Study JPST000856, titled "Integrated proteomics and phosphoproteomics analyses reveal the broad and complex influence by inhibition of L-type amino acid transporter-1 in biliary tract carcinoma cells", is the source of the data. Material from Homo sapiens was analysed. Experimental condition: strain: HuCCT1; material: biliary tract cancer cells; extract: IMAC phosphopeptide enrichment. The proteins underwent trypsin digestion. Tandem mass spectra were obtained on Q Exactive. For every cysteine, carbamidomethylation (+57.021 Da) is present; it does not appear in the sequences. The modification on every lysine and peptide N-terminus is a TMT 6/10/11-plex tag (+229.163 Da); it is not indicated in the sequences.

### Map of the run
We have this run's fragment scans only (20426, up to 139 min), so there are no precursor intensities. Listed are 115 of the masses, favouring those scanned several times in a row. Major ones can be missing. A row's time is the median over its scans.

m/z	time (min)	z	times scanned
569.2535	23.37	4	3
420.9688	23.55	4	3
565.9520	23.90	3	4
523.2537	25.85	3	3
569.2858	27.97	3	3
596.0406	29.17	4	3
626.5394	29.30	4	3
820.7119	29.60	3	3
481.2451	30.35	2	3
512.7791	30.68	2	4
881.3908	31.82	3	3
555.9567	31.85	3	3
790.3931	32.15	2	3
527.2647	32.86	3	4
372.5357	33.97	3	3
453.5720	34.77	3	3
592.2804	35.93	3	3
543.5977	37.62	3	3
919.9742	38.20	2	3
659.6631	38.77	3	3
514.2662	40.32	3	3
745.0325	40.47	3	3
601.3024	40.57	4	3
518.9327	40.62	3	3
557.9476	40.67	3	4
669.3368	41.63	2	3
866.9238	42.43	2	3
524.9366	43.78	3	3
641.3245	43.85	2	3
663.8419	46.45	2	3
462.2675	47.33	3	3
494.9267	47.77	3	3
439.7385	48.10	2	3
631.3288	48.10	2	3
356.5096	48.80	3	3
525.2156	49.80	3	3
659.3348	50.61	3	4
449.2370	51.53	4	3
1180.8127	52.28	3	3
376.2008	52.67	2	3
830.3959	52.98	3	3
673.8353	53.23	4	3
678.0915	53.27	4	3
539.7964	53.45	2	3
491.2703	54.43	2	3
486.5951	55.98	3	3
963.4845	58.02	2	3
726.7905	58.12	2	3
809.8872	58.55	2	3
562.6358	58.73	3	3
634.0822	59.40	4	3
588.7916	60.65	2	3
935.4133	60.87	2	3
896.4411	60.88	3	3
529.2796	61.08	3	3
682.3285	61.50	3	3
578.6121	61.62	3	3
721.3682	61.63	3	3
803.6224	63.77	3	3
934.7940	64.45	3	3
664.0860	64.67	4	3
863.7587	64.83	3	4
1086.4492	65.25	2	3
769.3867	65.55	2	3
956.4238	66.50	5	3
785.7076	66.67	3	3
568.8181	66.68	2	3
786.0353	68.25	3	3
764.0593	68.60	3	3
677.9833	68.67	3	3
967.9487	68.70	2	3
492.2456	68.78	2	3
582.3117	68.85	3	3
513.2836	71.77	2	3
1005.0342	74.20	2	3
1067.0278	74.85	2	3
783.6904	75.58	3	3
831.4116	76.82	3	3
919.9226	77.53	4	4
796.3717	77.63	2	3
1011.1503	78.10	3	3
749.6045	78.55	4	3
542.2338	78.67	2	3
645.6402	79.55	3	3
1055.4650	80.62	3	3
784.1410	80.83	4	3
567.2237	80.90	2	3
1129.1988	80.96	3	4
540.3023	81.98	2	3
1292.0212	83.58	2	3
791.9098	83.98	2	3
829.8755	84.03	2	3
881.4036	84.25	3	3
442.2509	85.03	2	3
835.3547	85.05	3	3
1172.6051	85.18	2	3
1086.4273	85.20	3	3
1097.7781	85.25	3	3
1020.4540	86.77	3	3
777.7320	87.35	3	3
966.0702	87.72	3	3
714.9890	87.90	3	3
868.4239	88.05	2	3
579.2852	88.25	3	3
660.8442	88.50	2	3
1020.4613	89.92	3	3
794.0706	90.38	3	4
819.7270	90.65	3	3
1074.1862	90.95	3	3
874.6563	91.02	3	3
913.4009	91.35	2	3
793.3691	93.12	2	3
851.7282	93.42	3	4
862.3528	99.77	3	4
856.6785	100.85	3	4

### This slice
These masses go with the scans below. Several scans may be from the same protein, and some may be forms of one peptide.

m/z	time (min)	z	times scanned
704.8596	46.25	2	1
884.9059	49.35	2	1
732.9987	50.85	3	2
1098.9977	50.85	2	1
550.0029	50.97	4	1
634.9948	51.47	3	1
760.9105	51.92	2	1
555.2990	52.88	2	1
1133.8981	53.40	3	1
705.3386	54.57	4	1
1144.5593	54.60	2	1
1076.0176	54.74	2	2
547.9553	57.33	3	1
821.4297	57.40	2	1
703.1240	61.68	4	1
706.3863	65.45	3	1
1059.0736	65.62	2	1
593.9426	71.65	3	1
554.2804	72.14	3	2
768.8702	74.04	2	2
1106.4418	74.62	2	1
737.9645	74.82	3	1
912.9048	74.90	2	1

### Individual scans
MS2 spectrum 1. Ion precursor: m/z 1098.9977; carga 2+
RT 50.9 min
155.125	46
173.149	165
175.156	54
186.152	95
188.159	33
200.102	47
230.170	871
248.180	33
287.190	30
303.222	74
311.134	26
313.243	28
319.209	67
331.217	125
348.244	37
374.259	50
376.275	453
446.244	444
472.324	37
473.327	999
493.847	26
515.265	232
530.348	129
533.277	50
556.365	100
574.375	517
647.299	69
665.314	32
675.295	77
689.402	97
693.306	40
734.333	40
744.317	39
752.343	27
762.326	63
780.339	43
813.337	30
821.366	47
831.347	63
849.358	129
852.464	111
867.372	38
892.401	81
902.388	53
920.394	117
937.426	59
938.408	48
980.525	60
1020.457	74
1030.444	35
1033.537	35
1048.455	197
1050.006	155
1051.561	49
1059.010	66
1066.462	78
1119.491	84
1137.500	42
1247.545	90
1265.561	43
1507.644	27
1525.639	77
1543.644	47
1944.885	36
Proposed peptide: TDSCSS[Phospho]AQAQYDTPK
Conf.: fairly high
Ion assignments: 200.102 internal AQ | 230.170 whole tag | 303.222 a1 | 331.217 b1 | 376.275 y1 | 446.244 b2 | 473.327 y2 | 515.265 b3-18 | 533.277 b3 | 556.365 y3-18 | 574.375 y3 | 665.314 a4 | 675.295 b4-18 | 689.402 y4 | 693.306 b4 | 752.343 a5 | 762.326 b5-18 | 780.339 b5 | 849.358 b6-98 | 852.464 y5 | 867.372 y13-18^2 | 920.394 b7-98 | 980.525 y6 | 1048.455 b8-98 | 1050.006 p-98^2 | 1051.561 y7 | 1119.491 b9-98 | 1247.545 b10-98 | 1525.639 b12-98

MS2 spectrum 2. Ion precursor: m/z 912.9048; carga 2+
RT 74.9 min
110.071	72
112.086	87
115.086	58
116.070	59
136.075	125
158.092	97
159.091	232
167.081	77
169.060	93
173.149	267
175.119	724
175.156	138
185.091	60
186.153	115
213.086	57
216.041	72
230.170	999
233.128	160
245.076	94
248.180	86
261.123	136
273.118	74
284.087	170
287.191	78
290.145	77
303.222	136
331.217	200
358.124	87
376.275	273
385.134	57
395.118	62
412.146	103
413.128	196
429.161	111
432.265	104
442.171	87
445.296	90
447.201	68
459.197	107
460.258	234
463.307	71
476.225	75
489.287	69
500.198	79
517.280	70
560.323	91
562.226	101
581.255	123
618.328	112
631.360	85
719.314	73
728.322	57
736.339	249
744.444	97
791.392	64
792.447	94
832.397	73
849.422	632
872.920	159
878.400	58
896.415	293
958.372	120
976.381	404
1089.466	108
Proposed peptide: TEGTY[Phospho]DLPYWDR
Conf.: fairly high
Close rivals: TEGT[Phospho]YDLPYWDR (very low)
The peaks do not settle the modification site.
Ion assignments under the best match: 112.086 R-17 immonium | 136.075 Y immonium | 158.092 y1-17 | 159.091 W immonium | 175.119 y1 | 216.041 Y(ph) immonium | 230.170 whole tag | 233.128 internal PY-28 | 261.123 internal PY | 273.118 y2-17 | 290.145 y2 | 303.222 a1 | 331.217 b1 | 432.265 a2 | 447.201 internal PYW | 459.197 y3-17 | 460.258 b2 | 476.225 y3 | 489.287 a3 | 517.280 b3 | 562.226 internal PYWD | 618.328 b4 | 719.314 y5-17 | 736.339 y5 | 832.397 y6-17 | 849.422 y6 | 958.372 b6-18 | 976.381 b6 | 1089.466 b7

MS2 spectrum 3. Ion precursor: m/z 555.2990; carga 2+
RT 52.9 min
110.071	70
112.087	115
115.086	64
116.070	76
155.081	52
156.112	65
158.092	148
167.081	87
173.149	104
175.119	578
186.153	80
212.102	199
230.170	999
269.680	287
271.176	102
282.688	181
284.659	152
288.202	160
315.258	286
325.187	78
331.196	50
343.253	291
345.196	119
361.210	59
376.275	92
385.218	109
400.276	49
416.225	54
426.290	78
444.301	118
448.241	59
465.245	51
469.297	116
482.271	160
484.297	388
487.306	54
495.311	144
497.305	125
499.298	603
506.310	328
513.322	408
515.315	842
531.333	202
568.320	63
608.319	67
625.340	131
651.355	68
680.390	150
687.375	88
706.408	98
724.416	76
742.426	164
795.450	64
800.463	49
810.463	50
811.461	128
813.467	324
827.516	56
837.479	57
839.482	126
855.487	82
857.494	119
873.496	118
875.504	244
Proposed peptide: ITS[Phospho]PNIR
Conf.: high
Ion assignments: 112.087 R-17 immonium | 158.092 y1-17 | 175.119 y1 | 230.170 whole tag | 271.176 y2-17 | 288.202 y2 | 315.258 a1 | 325.187 internal PNI | 343.253 b1 | 385.218 y3-17 | 426.290 b2-18 | 444.301 b2 | 482.271 y4-17 | 499.298 y4 | 506.310 p-98^2 | 513.322 b3-98 | 568.320 y5-98 | 724.416 b5-98

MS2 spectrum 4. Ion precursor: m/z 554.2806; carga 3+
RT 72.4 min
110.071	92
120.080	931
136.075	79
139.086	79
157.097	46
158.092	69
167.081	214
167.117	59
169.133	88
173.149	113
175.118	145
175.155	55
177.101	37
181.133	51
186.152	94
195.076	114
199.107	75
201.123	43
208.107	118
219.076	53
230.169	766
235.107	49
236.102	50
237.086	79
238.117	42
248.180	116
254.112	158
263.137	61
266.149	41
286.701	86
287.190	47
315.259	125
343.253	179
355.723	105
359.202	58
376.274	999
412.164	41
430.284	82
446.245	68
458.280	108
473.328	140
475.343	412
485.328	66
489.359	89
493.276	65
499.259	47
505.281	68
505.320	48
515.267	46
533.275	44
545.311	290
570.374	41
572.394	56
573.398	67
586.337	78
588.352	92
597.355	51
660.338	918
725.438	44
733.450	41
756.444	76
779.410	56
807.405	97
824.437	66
Proposed peptide: LSDDFDS[Phospho]PVK
Conf.: high
Ion assignments: 120.080 F immonium | 230.169 whole tag | 286.701 y3^2 | 315.259 a1 | 343.253 b1 | 376.274 y1 | 430.284 b2 | 475.343 y2 | 545.311 b3 | 572.394 y3 | 660.338 b4 | 756.444 y5-98 | 779.410 a5 | 807.405 b5

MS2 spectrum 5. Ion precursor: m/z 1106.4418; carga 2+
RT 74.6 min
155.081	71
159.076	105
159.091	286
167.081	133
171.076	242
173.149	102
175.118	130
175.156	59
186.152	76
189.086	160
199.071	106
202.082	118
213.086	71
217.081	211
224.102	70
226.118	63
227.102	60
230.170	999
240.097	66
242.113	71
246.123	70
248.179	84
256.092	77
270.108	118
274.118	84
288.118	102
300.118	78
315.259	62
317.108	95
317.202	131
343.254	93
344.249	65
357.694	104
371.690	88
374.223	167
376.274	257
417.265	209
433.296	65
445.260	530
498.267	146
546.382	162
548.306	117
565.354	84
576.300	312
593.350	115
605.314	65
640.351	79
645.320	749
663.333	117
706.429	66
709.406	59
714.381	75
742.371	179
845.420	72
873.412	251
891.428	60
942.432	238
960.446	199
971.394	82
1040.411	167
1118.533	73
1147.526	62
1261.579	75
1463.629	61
Proposed peptide: SGAMS[Phospho]PMSWNSDASTSEAS
Conf.: fairly high
Ion assignments: 159.076 y2-18 | 159.091 W immonium | 230.170 whole tag | 288.118 y3-18 | 317.108 internal NSD | 317.202 b1 | 374.223 b2 | 417.265 a3 | 445.260 b3 | 548.306 a4 | 576.300 b4 | 645.320 b5-98 | 742.371 b6-98 | 873.412 b7-98 | 960.446 b8-98 | 971.394 b7 | 1040.411 b8-18

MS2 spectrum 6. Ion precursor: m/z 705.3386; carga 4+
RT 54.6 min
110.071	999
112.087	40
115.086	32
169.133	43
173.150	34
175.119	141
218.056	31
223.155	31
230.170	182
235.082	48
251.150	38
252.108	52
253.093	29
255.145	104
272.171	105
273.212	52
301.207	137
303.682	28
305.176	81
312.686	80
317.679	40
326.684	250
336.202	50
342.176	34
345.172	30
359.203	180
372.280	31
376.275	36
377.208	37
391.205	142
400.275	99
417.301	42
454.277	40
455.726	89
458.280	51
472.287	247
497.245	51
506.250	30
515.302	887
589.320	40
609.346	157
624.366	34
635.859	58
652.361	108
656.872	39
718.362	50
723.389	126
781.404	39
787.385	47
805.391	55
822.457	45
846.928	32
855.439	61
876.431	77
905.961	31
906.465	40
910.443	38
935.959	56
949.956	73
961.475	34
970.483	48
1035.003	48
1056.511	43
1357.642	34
Proposed peptide: AVDHEETPVRYSS[Phospho]SEVNHLSPR
Conf.: very low
Close rivals: AVDHEETPVRYS[Phospho]SSEVNHLSPR (very low); AVDHEETPVRYSSS[Phospho]EVNHLSPR (very low); AVDHEET[Phospho]PVRYSSSEVNHLSPR (very low)
The peaks do not settle the modification site.
Ion assignments under the best match: 110.071 H immonium | 112.087 R-17 immonium | 175.119 y1 | 223.155 internal HL-28 | 230.170 whole tag | 251.150 internal HL | 252.108 internal NH | 253.093 internal DH | 255.145 y2-17 | 272.171 y2 | 273.212 a1 | 301.207 b1 | 305.176 y5^2 | 317.679 b4-18^2 | 326.684 b4^2 | 342.176 y3-17 | 359.203 y3 | 372.280 a2 | 391.205 b5^2 | 400.275 b2 | 454.277 y4-18 | 455.726 b6^2 | 472.287 y4 | 497.245 b7-18^2 | 506.250 b7^2 | 515.302 b3 | 609.346 y5 | 624.366 a4 | 652.361 b4 | 723.389 y6 | 781.404 b5 | 822.457 y7 | 855.439 y15-98^2 | 905.961 y16-98^2 | 906.465 y16-98^2 iso1 | 910.443 b6 | 949.956 b15-98^2 | 970.483 y17-98^2 | 1035.003 y18-98^2 | 1056.511 b17-98^2 | 1357.642 y12-98

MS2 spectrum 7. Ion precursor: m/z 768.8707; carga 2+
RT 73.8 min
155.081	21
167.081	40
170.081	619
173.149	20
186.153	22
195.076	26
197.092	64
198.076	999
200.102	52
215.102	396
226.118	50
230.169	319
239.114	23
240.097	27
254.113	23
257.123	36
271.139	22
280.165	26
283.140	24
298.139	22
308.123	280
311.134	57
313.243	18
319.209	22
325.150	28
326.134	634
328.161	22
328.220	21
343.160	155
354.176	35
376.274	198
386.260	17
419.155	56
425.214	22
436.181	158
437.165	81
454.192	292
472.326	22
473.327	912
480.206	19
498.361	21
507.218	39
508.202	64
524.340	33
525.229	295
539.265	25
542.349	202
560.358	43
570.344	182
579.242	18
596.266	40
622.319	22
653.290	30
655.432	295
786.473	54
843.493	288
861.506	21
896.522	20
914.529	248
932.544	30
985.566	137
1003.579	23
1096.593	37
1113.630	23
Proposed peptide: AGS[Phospho]QS[Phospho]FPPK
Conf.: fairly high
Ion assignments: 230.169 whole tag | 376.274 y1 | 473.327 y2 | 507.218 b3-18 | 525.229 b3 | 653.290 b4 | 786.473 y5-98 | 914.529 y6-98

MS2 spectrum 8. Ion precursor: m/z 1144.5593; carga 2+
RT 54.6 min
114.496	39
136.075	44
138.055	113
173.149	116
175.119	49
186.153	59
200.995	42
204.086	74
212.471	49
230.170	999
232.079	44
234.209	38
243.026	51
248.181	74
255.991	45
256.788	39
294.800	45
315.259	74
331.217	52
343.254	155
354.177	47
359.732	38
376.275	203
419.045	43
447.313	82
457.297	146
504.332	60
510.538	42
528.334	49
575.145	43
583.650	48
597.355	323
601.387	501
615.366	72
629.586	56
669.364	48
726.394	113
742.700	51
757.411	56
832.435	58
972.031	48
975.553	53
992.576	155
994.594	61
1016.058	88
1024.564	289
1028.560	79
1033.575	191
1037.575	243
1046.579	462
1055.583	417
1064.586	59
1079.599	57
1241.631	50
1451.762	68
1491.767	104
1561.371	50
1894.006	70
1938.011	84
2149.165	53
Proposed peptide: LNAS[Phospho]PAAREEATS[Phospho]PGAK
Conf.: low
Close rivals: LNASPAAREEAT[Phospho]S[Phospho]PGAK (very low); LNAS[Phospho]PAAREEAT[Phospho]SPGAK (very low)
The peaks do not settle the modification site.
Ion assignments under the best match: 230.170 whole tag | 315.259 a1 | 343.254 b1 | 376.275 y1 | 447.313 y2 | 457.297 b2 | 504.332 y3 | 528.334 b3 | 597.355 b4-98 | 601.387 y4 | 992.576 b8-98

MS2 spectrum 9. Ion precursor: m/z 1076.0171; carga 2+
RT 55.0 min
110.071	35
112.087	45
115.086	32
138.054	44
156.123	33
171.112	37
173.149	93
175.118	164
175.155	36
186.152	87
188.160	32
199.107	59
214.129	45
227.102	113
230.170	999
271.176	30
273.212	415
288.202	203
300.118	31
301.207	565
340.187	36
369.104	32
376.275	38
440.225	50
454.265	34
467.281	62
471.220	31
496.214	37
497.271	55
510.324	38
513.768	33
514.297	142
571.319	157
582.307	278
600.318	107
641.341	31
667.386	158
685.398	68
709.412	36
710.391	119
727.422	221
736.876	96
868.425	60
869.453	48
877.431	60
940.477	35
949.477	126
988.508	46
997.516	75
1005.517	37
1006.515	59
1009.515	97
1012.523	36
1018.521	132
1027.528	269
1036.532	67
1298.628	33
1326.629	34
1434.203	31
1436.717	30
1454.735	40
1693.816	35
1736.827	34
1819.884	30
Proposed peptide: APSDSSLGT[Phospho]PSDGRPELR
Conf.: low
Close rivals: APSDS[Phospho]SLGTPSDGRPELR (very low); APS[Phospho]DSSLGTPSDGRPELR (very low); APSDSS[Phospho]LGTPSDGRPELR (very low)
The peaks do not settle the modification site.
Ion assignments under the best match: 112.087 R-17 immonium | 171.112 internal LG | 175.118 y1 | 199.107 internal PE-28 | 214.129 internal GR | 227.102 internal PE | 230.170 whole tag | 271.176 y2-17 | 273.212 a1 | 288.202 y2 | 300.118 internal PSD | 301.207 b1 | 340.187 internal PEL | 440.225 internal GRPE | 467.281 b3-18 | 497.271 y4-17 | 513.768 y9^2 | 514.297 y4 | 582.307 b4-18 | 600.318 b4 | 709.412 y6-18 | 710.391 y6-17 | 727.422 y6 | 869.453 b7-18 | 1027.528 b9-98 | 1326.629 b12-98

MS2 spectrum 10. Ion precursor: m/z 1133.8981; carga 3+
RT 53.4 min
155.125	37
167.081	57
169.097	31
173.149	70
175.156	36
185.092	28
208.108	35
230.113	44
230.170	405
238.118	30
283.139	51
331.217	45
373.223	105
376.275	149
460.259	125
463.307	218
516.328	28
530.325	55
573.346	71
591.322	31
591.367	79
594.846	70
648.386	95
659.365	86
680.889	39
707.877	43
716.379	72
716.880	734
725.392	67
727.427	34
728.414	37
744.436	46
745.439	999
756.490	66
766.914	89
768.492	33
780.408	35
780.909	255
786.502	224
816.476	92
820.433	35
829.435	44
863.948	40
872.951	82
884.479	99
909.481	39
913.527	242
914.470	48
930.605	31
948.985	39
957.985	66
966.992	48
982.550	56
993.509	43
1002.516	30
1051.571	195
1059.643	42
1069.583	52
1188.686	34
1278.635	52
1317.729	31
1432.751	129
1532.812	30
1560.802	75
Proposed peptide: TEIKEEEDQPSTSATQSS[Phospho]PAPGQSK
Conf.: fairly high
Ion assignments: 167.081 internal PS-18 | 169.097 internal PA | 185.092 internal PS | 230.113 internal TQ | 230.170 whole tag | 283.139 internal PGQ | 331.217 b1 | 373.223 y5^2 | 376.275 y1 | 460.259 b2 | 463.307 y2 | 530.325 b5^2 | 573.346 b3 | 591.367 y3 | 594.846 b6^2 | 648.386 y4 | 659.365 b7^2 | 707.877 b8-18^2 | 716.880 b8^2 | 727.427 y5-18 | 728.414 y5-17 | 745.439 y5 | 780.909 b9^2 | 816.476 y6 | 820.433 b10-18^2 | 829.435 b10^2 | 863.948 b11-18^2 | 872.951 b11^2 | 913.527 y7 | 914.470 b12-18^2 | 930.605 b4 | 957.985 b13-18^2 | 966.992 b13^2 | 982.550 y8-98 | 993.509 b14-18^2 | 1002.516 b14^2 | 1059.643 b5 | 1069.583 y9-98 | 1188.686 b6 | 1317.729 b7 | 1432.751 b8 | 1532.812 a9 | 1560.802 b9

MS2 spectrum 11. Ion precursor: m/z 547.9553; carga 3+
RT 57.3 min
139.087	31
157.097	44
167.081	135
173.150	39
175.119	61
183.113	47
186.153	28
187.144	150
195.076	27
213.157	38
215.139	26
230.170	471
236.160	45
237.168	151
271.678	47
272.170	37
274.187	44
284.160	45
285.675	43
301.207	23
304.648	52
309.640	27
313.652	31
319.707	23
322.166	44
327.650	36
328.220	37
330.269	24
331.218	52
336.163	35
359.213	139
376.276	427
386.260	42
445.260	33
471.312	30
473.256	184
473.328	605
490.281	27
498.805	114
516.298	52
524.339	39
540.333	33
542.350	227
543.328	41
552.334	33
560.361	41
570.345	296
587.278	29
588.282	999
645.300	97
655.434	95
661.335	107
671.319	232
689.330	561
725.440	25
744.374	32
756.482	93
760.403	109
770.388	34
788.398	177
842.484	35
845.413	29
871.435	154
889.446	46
Proposed peptide: ENDTVTIS[Phospho]PK
Conf.: high
Ion assignments: 187.144 internal TI-28 | 215.139 internal TI | 230.170 whole tag | 237.168 y2^2 | 271.678 y3-98^2 | 328.220 y4-98^2 | 331.218 a1 | 359.213 b1 | 376.276 y1 | 445.260 a2 | 473.256 b2 | 473.328 y2 | 542.350 y3-98 | 588.282 b3 | 655.434 y4-98 | 661.335 a4 | 671.319 b4-18 | 689.330 b4 | 756.482 y5-98 | 760.403 a5 | 770.388 b5-18 | 788.398 b5 | 871.435 b6-18 | 889.446 b6

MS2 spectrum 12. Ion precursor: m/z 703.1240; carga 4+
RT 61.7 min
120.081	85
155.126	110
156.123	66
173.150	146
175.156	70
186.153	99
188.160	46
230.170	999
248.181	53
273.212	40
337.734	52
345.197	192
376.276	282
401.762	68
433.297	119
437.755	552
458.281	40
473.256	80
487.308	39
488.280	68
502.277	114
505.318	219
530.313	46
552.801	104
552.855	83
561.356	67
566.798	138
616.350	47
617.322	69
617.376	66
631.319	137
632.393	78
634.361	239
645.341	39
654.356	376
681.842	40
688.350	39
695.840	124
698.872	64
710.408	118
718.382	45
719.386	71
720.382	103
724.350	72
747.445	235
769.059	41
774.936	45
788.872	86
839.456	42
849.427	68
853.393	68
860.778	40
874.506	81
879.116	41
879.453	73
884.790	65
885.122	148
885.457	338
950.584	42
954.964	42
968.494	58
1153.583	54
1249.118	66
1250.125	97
Proposed peptide: DKGDEEEEGEEKLEEK
Conf.: high
Ion assignments: 230.170 whole tag | 345.197 b1 | 376.276 y1 | 437.755 b4^2 | 487.308 y2-18 | 502.277 b5^2 | 505.318 y2 | 530.313 internal KGD | 552.855 y5^2 | 566.798 b6^2 | 616.350 y3-18 | 617.376 y6^2 | 631.319 b7^2 | 634.361 y3 | 688.350 b12^3 | 695.840 b8^2 | 698.872 p-17^4 | 710.408 y8^2 | 724.350 b9^2 | 747.445 y4 | 769.059 b14^3 | 774.936 y9^2 | 788.872 b10^2 | 839.456 y10^2 | 853.393 b11^2 | 874.506 b4 | 968.494 y12^2

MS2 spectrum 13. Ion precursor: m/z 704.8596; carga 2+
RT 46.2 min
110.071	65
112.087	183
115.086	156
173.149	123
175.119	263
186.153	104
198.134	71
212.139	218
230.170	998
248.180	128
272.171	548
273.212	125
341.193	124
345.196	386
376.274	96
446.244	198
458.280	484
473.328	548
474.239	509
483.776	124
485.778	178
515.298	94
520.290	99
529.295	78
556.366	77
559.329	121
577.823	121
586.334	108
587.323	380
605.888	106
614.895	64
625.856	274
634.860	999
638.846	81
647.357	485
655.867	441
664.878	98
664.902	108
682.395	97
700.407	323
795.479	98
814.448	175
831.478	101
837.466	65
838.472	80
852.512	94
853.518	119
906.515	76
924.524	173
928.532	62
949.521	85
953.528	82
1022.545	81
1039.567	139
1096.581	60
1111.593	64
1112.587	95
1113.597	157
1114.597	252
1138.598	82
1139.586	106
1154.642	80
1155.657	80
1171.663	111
Proposed peptide: DEILNRS[Phospho]PR
Conf.: high
Ion assignments: 112.087 R-17 immonium | 175.119 y1 | 230.170 whole tag | 272.171 y2 | 341.193 y3-98 | 345.196 b1 | 446.244 a2 | 474.239 b2 | 483.776 y8-98^2 | 485.778 b6^2 | 520.290 b7-98^2 | 559.329 a3 | 587.323 b3 | 655.867 p-98^2 | 682.395 b4-18 | 700.407 b4 | 814.448 b5 | 953.528 b6-17 | 1039.567 b7-98

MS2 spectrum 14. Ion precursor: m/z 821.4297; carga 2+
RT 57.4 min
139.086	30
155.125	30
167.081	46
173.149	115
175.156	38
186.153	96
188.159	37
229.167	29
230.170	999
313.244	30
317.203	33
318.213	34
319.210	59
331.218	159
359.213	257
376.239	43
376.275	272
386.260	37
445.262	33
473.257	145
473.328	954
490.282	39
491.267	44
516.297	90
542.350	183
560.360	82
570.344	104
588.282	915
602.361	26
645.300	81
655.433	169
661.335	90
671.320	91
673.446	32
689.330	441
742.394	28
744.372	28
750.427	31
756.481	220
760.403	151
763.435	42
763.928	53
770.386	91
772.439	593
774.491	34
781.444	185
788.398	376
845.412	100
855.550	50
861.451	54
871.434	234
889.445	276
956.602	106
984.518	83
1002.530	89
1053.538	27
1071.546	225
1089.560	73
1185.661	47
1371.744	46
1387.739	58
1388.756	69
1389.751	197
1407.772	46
The same neutral mass as scan 11, at another charge and at about the same time. The peaks in common include that scan's b1, b2, b3, b4, b5, b6, y1 and y2.
Proposed peptide: ENDTVTIS[Phospho]PK
Conf.: high
Ion assignments: 230.170 whole tag | 331.218 a1 | 359.213 b1 | 376.275 y1 | 445.262 a2 | 473.257 b2 | 473.328 y2 | 542.350 y3-98 | 588.282 b3 | 655.433 y4-98 | 661.335 a4 | 671.320 b4-18 | 689.330 b4 | 756.481 y5-98 | 760.403 a5 | 770.386 b5-18 | 772.439 p-98^2 | 788.398 b5 | 855.550 y6-98 | 861.451 a6 | 871.434 b6-18 | 889.445 b6 | 956.602 y7-98 | 984.518 b7-18 | 1002.530 b7 | 1071.546 b8-98 | 1185.661 y9-98

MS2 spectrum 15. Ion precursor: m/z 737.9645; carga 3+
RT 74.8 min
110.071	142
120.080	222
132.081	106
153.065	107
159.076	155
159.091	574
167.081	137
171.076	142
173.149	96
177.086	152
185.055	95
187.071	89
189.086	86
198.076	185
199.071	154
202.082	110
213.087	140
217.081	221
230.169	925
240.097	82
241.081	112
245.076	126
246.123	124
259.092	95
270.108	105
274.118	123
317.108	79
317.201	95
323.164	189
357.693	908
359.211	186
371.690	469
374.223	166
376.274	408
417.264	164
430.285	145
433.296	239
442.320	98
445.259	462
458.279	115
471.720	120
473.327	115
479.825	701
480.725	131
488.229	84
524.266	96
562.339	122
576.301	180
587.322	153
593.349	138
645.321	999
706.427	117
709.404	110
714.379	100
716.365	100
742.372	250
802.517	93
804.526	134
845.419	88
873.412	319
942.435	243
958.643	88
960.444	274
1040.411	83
The same neutral mass as scan 5, at another charge and at about the same time. Shared peaks include scan 5's b1, b2, b3 and b4.
Proposed peptide: SGAMS[Phospho]PMSWNSDASTSEAS
Conf.: high
Ion assignments: 159.076 y2-18 | 159.091 W immonium | 177.086 y2 | 230.169 whole tag | 317.108 internal NSD | 317.201 b1 | 374.223 b2 | 417.264 a3 | 445.259 b3 | 576.301 b4 | 645.321 b5-98 | 742.372 b6-98 | 873.412 b7-98 | 960.444 b8-98 | 1040.411 b8-18

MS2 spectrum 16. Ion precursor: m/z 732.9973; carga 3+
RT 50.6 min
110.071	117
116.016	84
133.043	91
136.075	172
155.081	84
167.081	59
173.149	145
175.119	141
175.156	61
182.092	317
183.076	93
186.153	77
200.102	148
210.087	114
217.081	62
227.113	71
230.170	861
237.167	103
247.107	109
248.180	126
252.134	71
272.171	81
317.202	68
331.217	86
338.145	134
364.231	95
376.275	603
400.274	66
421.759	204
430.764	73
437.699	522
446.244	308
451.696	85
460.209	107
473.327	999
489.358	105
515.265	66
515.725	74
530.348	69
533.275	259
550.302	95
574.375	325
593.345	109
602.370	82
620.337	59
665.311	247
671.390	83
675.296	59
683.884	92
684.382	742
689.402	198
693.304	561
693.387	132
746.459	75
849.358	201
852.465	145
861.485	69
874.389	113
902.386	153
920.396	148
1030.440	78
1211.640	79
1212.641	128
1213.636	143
The same neutral mass as scan 1, at another charge and at about the same time. The peaks in common include that scan's b2, b3, b4, y1, y2, y3, y4 and y5.
Proposed peptide: TDSCSS[Phospho]AQAQYDTPK
Conf.: medium
Close rivals: TDSCS[Phospho]SAQAQYDTPK (very low)
The peaks do not settle the modification site.
Ion assignments under the best match: 133.043 C(cam) immonium | 136.075 Y immonium | 230.170 whole tag | 237.167 y2^2 | 331.217 b1 | 376.275 y1 | 446.244 b2 | 473.327 y2 | 515.265 b3-18 | 533.275 b3 | 574.375 y3 | 665.311 a4 | 671.390 y4-18 | 675.296 b4-18 | 689.402 y4 | 693.304 b4 | 849.358 b6-98 | 852.465 y5 | 920.396 b7-98

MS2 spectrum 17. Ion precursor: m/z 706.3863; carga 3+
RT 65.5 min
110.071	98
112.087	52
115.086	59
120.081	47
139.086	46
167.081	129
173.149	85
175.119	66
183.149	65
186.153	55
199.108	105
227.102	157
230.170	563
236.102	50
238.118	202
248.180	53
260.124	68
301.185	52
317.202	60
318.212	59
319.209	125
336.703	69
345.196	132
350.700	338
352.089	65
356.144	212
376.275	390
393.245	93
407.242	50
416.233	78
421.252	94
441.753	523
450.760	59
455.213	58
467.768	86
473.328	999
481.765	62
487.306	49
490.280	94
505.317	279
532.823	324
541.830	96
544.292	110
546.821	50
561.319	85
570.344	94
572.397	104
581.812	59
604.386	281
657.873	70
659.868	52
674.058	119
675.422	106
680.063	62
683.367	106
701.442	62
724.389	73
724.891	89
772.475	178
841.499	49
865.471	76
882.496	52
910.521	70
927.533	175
Proposed peptide: DAQRLS[Phospho]PIPEEVPK
Conf.: high
Ion assignments: 112.087 R-17 immonium | 199.108 internal PE-28 | 227.102 internal PE | 230.170 whole tag | 317.202 a1 | 345.196 b1 | 350.700 b4^2 | 356.144 internal PEE | 376.275 y1 | 407.242 b5^2 | 416.233 b2 | 441.753 b6-98^2 | 455.213 internal PEEV | 473.328 y2 | 490.280 b7-98^2 | 544.292 b3 | 546.821 b8-98^2 | 572.397 y3 | 659.868 b10-98^2 | 683.367 b4-17 | 701.442 y4 | 724.389 b11-98^2 | 724.891 b11-98^2 iso1 | 882.496 b6-98 | 927.533 y6

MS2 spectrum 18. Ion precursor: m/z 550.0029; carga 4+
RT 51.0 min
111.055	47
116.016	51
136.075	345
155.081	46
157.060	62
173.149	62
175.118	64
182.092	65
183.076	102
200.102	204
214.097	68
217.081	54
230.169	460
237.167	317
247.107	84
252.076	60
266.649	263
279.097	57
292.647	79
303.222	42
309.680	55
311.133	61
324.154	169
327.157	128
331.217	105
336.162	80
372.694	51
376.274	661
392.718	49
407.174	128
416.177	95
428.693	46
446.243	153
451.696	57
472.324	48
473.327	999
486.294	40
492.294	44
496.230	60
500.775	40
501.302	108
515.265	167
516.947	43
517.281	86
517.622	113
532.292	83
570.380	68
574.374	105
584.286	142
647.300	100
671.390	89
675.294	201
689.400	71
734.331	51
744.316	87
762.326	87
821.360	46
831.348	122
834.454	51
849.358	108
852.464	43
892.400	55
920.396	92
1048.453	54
The same neutral mass as scan 1, at another charge and at about the same time. A modification may sit on another residue here, which would move the fragments between the two sites. Shared peaks include that scan's b1, b2, y1, y2, y3, y4 and y5.
Proposed peptide: TDS[Phospho]CSSAQAQYDTPK
Conf.: medium
Close rivals: TDSCS[Phospho]SAQAQYDTPK (very low); TDSCSS[Phospho]AQAQYDTPK (very low)
The peaks do not settle the modification site.
Ion assignments under the best match: 136.075 Y immonium | 200.102 internal AQ | 217.081 internal DT | 230.169 whole tag | 237.167 y2^2 | 279.097 internal YD | 303.222 a1 | 331.217 b1 | 376.274 y1 | 446.243 b2 | 473.327 y2 | 515.265 b3-98 | 517.281 y7-18^2 | 574.374 y3 | 671.390 y4-18 | 675.294 b4-98 | 689.400 y4 | 762.326 b5-98 | 834.454 y5-18 | 849.358 b6-98 | 852.464 y5 | 920.396 b7-98 | 1048.453 b8-98

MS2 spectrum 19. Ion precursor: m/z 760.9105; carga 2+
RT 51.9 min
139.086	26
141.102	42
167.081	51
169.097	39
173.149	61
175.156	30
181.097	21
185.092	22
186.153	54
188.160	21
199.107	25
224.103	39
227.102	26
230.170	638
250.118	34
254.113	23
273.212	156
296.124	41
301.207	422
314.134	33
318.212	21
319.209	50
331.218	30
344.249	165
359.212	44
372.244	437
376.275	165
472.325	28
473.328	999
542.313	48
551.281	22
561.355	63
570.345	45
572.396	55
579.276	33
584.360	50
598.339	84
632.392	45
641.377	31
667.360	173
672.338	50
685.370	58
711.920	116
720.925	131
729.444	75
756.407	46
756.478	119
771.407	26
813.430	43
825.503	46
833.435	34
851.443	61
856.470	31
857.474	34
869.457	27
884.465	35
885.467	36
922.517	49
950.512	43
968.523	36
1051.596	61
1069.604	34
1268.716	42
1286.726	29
Proposed peptide: no peptide assigned

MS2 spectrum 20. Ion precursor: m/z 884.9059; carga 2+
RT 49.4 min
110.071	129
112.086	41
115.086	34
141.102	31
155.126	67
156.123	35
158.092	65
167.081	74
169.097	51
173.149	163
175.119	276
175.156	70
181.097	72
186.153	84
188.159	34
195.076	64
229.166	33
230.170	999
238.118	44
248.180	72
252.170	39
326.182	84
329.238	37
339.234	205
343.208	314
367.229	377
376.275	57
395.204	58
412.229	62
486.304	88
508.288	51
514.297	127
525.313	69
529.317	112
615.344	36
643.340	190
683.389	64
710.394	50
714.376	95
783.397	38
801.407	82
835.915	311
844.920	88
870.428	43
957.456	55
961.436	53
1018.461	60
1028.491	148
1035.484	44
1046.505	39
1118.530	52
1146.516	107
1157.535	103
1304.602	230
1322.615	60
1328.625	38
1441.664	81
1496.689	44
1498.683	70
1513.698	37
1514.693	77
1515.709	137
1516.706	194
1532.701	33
Proposed peptide: HFEASCGQLS[Phospho]PAR
Conf.: high
Ion assignments: 110.071 H immonium | 112.086 R-17 immonium | 141.102 internal PA-28 | 158.092 y1-17 | 169.097 internal PA | 175.119 y1 | 230.170 whole tag | 326.182 y3-17 | 339.234 a1 | 343.208 y3 | 367.229 b1 | 412.229 y4-98 | 486.304 a2 | 514.297 b2 | 525.313 y5-98 | 615.344 a3 | 643.340 b3 | 710.394 y7-98 | 714.376 b4 | 783.397 b5-18 | 801.407 b5 | 835.915 p-98^2 | 870.428 y8-98 | 957.456 y9-98 | 961.436 b6 | 1018.461 b7 | 1028.491 y10-98 | 1118.530 a8 | 1146.516 b8 | 1157.535 y11-98 | 1304.602 y12-98 | 1328.625 b10-98

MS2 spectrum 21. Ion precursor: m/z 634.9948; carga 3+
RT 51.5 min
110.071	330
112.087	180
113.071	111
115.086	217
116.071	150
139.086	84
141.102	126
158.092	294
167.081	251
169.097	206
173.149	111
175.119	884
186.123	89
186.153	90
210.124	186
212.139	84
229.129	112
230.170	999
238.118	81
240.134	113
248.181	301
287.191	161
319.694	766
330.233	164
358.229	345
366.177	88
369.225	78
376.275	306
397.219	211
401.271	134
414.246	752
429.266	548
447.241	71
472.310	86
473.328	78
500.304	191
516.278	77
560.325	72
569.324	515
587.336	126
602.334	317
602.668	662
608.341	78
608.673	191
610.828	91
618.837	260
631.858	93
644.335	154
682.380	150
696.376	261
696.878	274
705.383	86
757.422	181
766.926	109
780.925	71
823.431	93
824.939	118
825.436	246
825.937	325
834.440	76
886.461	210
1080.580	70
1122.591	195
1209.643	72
Proposed peptide: GAAAS[Phospho]PPRELTEPAAR
Conf.: high
Ion assignments: 112.087 R-17 immonium | 141.102 internal PA-28 | 158.092 y1-17 | 169.097 internal PA | 175.119 y1 | 229.129 y2-17 | 230.170 whole tag | 240.134 internal PAA | 287.191 b1 | 330.233 a2 | 358.229 b2 | 397.219 y4-17 | 401.271 a3 | 414.246 y4 | 429.266 b3 | 472.310 a4 | 500.304 b4 | 569.324 b5-98 | 602.334 p-98^3 | 602.668 p-98^3 iso1 | 618.837 y11^2 | 631.858 b11-98^2 | 644.335 y6 | 696.376 b12-98^2 | 696.878 b12-98^2 iso1 | 757.422 y7 | 886.461 y8 | 1122.591 y10-17

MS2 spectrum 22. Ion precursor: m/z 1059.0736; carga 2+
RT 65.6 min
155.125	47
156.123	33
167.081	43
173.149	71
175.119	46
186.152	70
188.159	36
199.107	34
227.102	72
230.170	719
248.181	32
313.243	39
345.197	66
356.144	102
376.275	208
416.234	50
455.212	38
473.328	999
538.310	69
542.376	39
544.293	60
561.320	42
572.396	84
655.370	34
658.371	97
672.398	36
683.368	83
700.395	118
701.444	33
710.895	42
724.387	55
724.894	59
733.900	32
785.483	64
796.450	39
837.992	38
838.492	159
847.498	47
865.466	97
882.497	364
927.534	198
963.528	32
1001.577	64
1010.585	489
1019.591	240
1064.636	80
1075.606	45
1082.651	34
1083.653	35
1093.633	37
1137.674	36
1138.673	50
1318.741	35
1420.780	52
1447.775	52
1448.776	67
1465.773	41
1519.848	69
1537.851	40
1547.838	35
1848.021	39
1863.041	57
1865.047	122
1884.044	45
The same neutral mass as scan 17, in a different charge state and at about the same time. Recurring here: scan 17's b1, b2, b3, y1, y2, y3, y4 and y6.
Proposed peptide: DAQRLS[Phospho]PIPEEVPK
Conf.: high
Ion assignments: 230.170 whole tag | 345.197 b1 | 356.144 internal PEE | 376.275 y1 | 416.234 b2 | 455.212 internal PEEV | 473.328 y2 | 544.293 b3 | 572.396 y3 | 672.398 a4 | 683.368 b4-17 | 700.395 b4 | 701.444 y4 | 724.387 b11-98^2 | 724.894 b11-98^2 iso1 | 796.450 b5-17 | 837.992 y13-98^2 | 882.497 b6-98 | 927.534 y6 | 1137.674 y8 | 1138.673 y8 iso1 | 1318.741 b10-98 | 1447.775 b11-98 | 1448.776 b11-98 iso1

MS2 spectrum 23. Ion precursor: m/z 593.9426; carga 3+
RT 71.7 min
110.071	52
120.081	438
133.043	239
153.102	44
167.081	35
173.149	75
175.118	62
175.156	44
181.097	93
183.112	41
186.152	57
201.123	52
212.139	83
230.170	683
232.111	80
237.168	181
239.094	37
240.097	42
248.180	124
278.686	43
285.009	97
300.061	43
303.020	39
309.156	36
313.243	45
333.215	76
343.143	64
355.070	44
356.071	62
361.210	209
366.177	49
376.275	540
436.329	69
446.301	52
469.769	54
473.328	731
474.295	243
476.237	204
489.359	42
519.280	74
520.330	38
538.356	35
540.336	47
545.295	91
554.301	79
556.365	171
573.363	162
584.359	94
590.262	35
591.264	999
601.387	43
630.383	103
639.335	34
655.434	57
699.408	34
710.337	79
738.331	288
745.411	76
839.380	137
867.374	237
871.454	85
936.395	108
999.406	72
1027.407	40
Proposed peptide: MDDFECVT[Phospho]PK
Conf.: high
Ion assignments: 120.081 F immonium | 133.043 C(cam) immonium | 230.170 whole tag | 237.168 y2^2 | 278.686 y3-98^2 | 333.215 a1 | 361.210 b1 | 376.275 y1 | 473.328 y2 | 476.237 b2 | 556.365 y3-98 | 591.264 b3 | 655.434 y4-98 | 710.337 a4 | 738.331 b4 | 839.380 a5 | 867.374 b5 | 999.406 a6 | 1027.407 b6

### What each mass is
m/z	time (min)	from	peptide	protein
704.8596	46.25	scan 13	DEILNRS[Phospho]PR	CANX
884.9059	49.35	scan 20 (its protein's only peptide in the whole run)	HFEASCGQLS[Phospho]PAR	TEPSIN (rests on one peptide)
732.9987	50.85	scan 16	TDSCSS[Phospho]AQAQYDTPK (site uncertain)	DCBLD2
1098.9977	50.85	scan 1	TDSCSS[Phospho]AQAQYDTPK	DCBLD2
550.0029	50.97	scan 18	TDS[Phospho]CSSAQAQYDTPK (site uncertain)	DCBLD2
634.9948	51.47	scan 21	GAAAS[Phospho]PPRELTEPAAR	DONSON
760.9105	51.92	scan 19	unknown	-
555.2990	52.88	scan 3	ITS[Phospho]PNIR	TCF20
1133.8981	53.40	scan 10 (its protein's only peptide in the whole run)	TEIKEEEDQPSTSATQSS[Phospho]PAPGQSK	EP300 (rests on one peptide)
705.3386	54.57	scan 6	AVDHEETPVRYSS[Phospho]SEVNHLSPR (site uncertain)	DCBLD2
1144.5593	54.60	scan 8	LNAS[Phospho]PAAREEATS[Phospho]PGAK (site uncertain)	TCF20
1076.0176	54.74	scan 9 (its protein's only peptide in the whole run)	APSDSSLGT[Phospho]PSDGRPELR (site uncertain)	TRIP10 (rests on one peptide)
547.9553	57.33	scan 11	ENDTVTIS[Phospho]PK	TCF20
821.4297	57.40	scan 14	ENDTVTIS[Phospho]PK	TCF20
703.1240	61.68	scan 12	DKGDEEEEGEEKLEEK	CANX
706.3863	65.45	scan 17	DAQRLS[Phospho]PIPEEVPK	RSF1
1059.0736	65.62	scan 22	DAQRLS[Phospho]PIPEEVPK	RSF1
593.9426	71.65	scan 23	MDDFECVT[Phospho]PK	SKA3
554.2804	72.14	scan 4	LSDDFDS[Phospho]PVK	RSF1
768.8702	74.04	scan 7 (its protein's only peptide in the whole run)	AGS[Phospho]QS[Phospho]FPPK	NLRP9 (rests on one peptide)
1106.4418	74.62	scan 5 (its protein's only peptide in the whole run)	SGAMS[Phospho]PMSWNSDASTSEAS	FADD (rests on one peptide)
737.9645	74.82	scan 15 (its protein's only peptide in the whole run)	SGAMS[Phospho]PMSWNSDASTSEAS	FADD (rests on one peptide)
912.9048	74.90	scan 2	TEGTY[Phospho]DLPYWDR (site uncertain)	DCBLD2

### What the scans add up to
- Scans 1, 2, 6, 16 and 18: 3 peptides of Discoidin, CUB and LCCL domain-containing protein 2 (DCBLD2, Q96PD2). These scans cover residues 561-572, 587-608 and 722-736 of its 775 residues.
- Scans 3, 8, 11 and 14: 3 peptides of Transcription factor 20 (TCF20, Q9UGU0). These scans cover residues 571-587, 1359-1365 and 1515-1524 of its 1960 residues.
- Scans 4, 17 and 22: 2 peptides of Remodeling and spacing factor 1 (RSF1, Q96T23). These scans cover residues 391-400 and 599-612 of its 1441 residues.
- Scans 12 and 13: 2 peptides of Calnexin (CANX, P27824). These scans cover residues 536-551 and 577-585 of its 592 residues.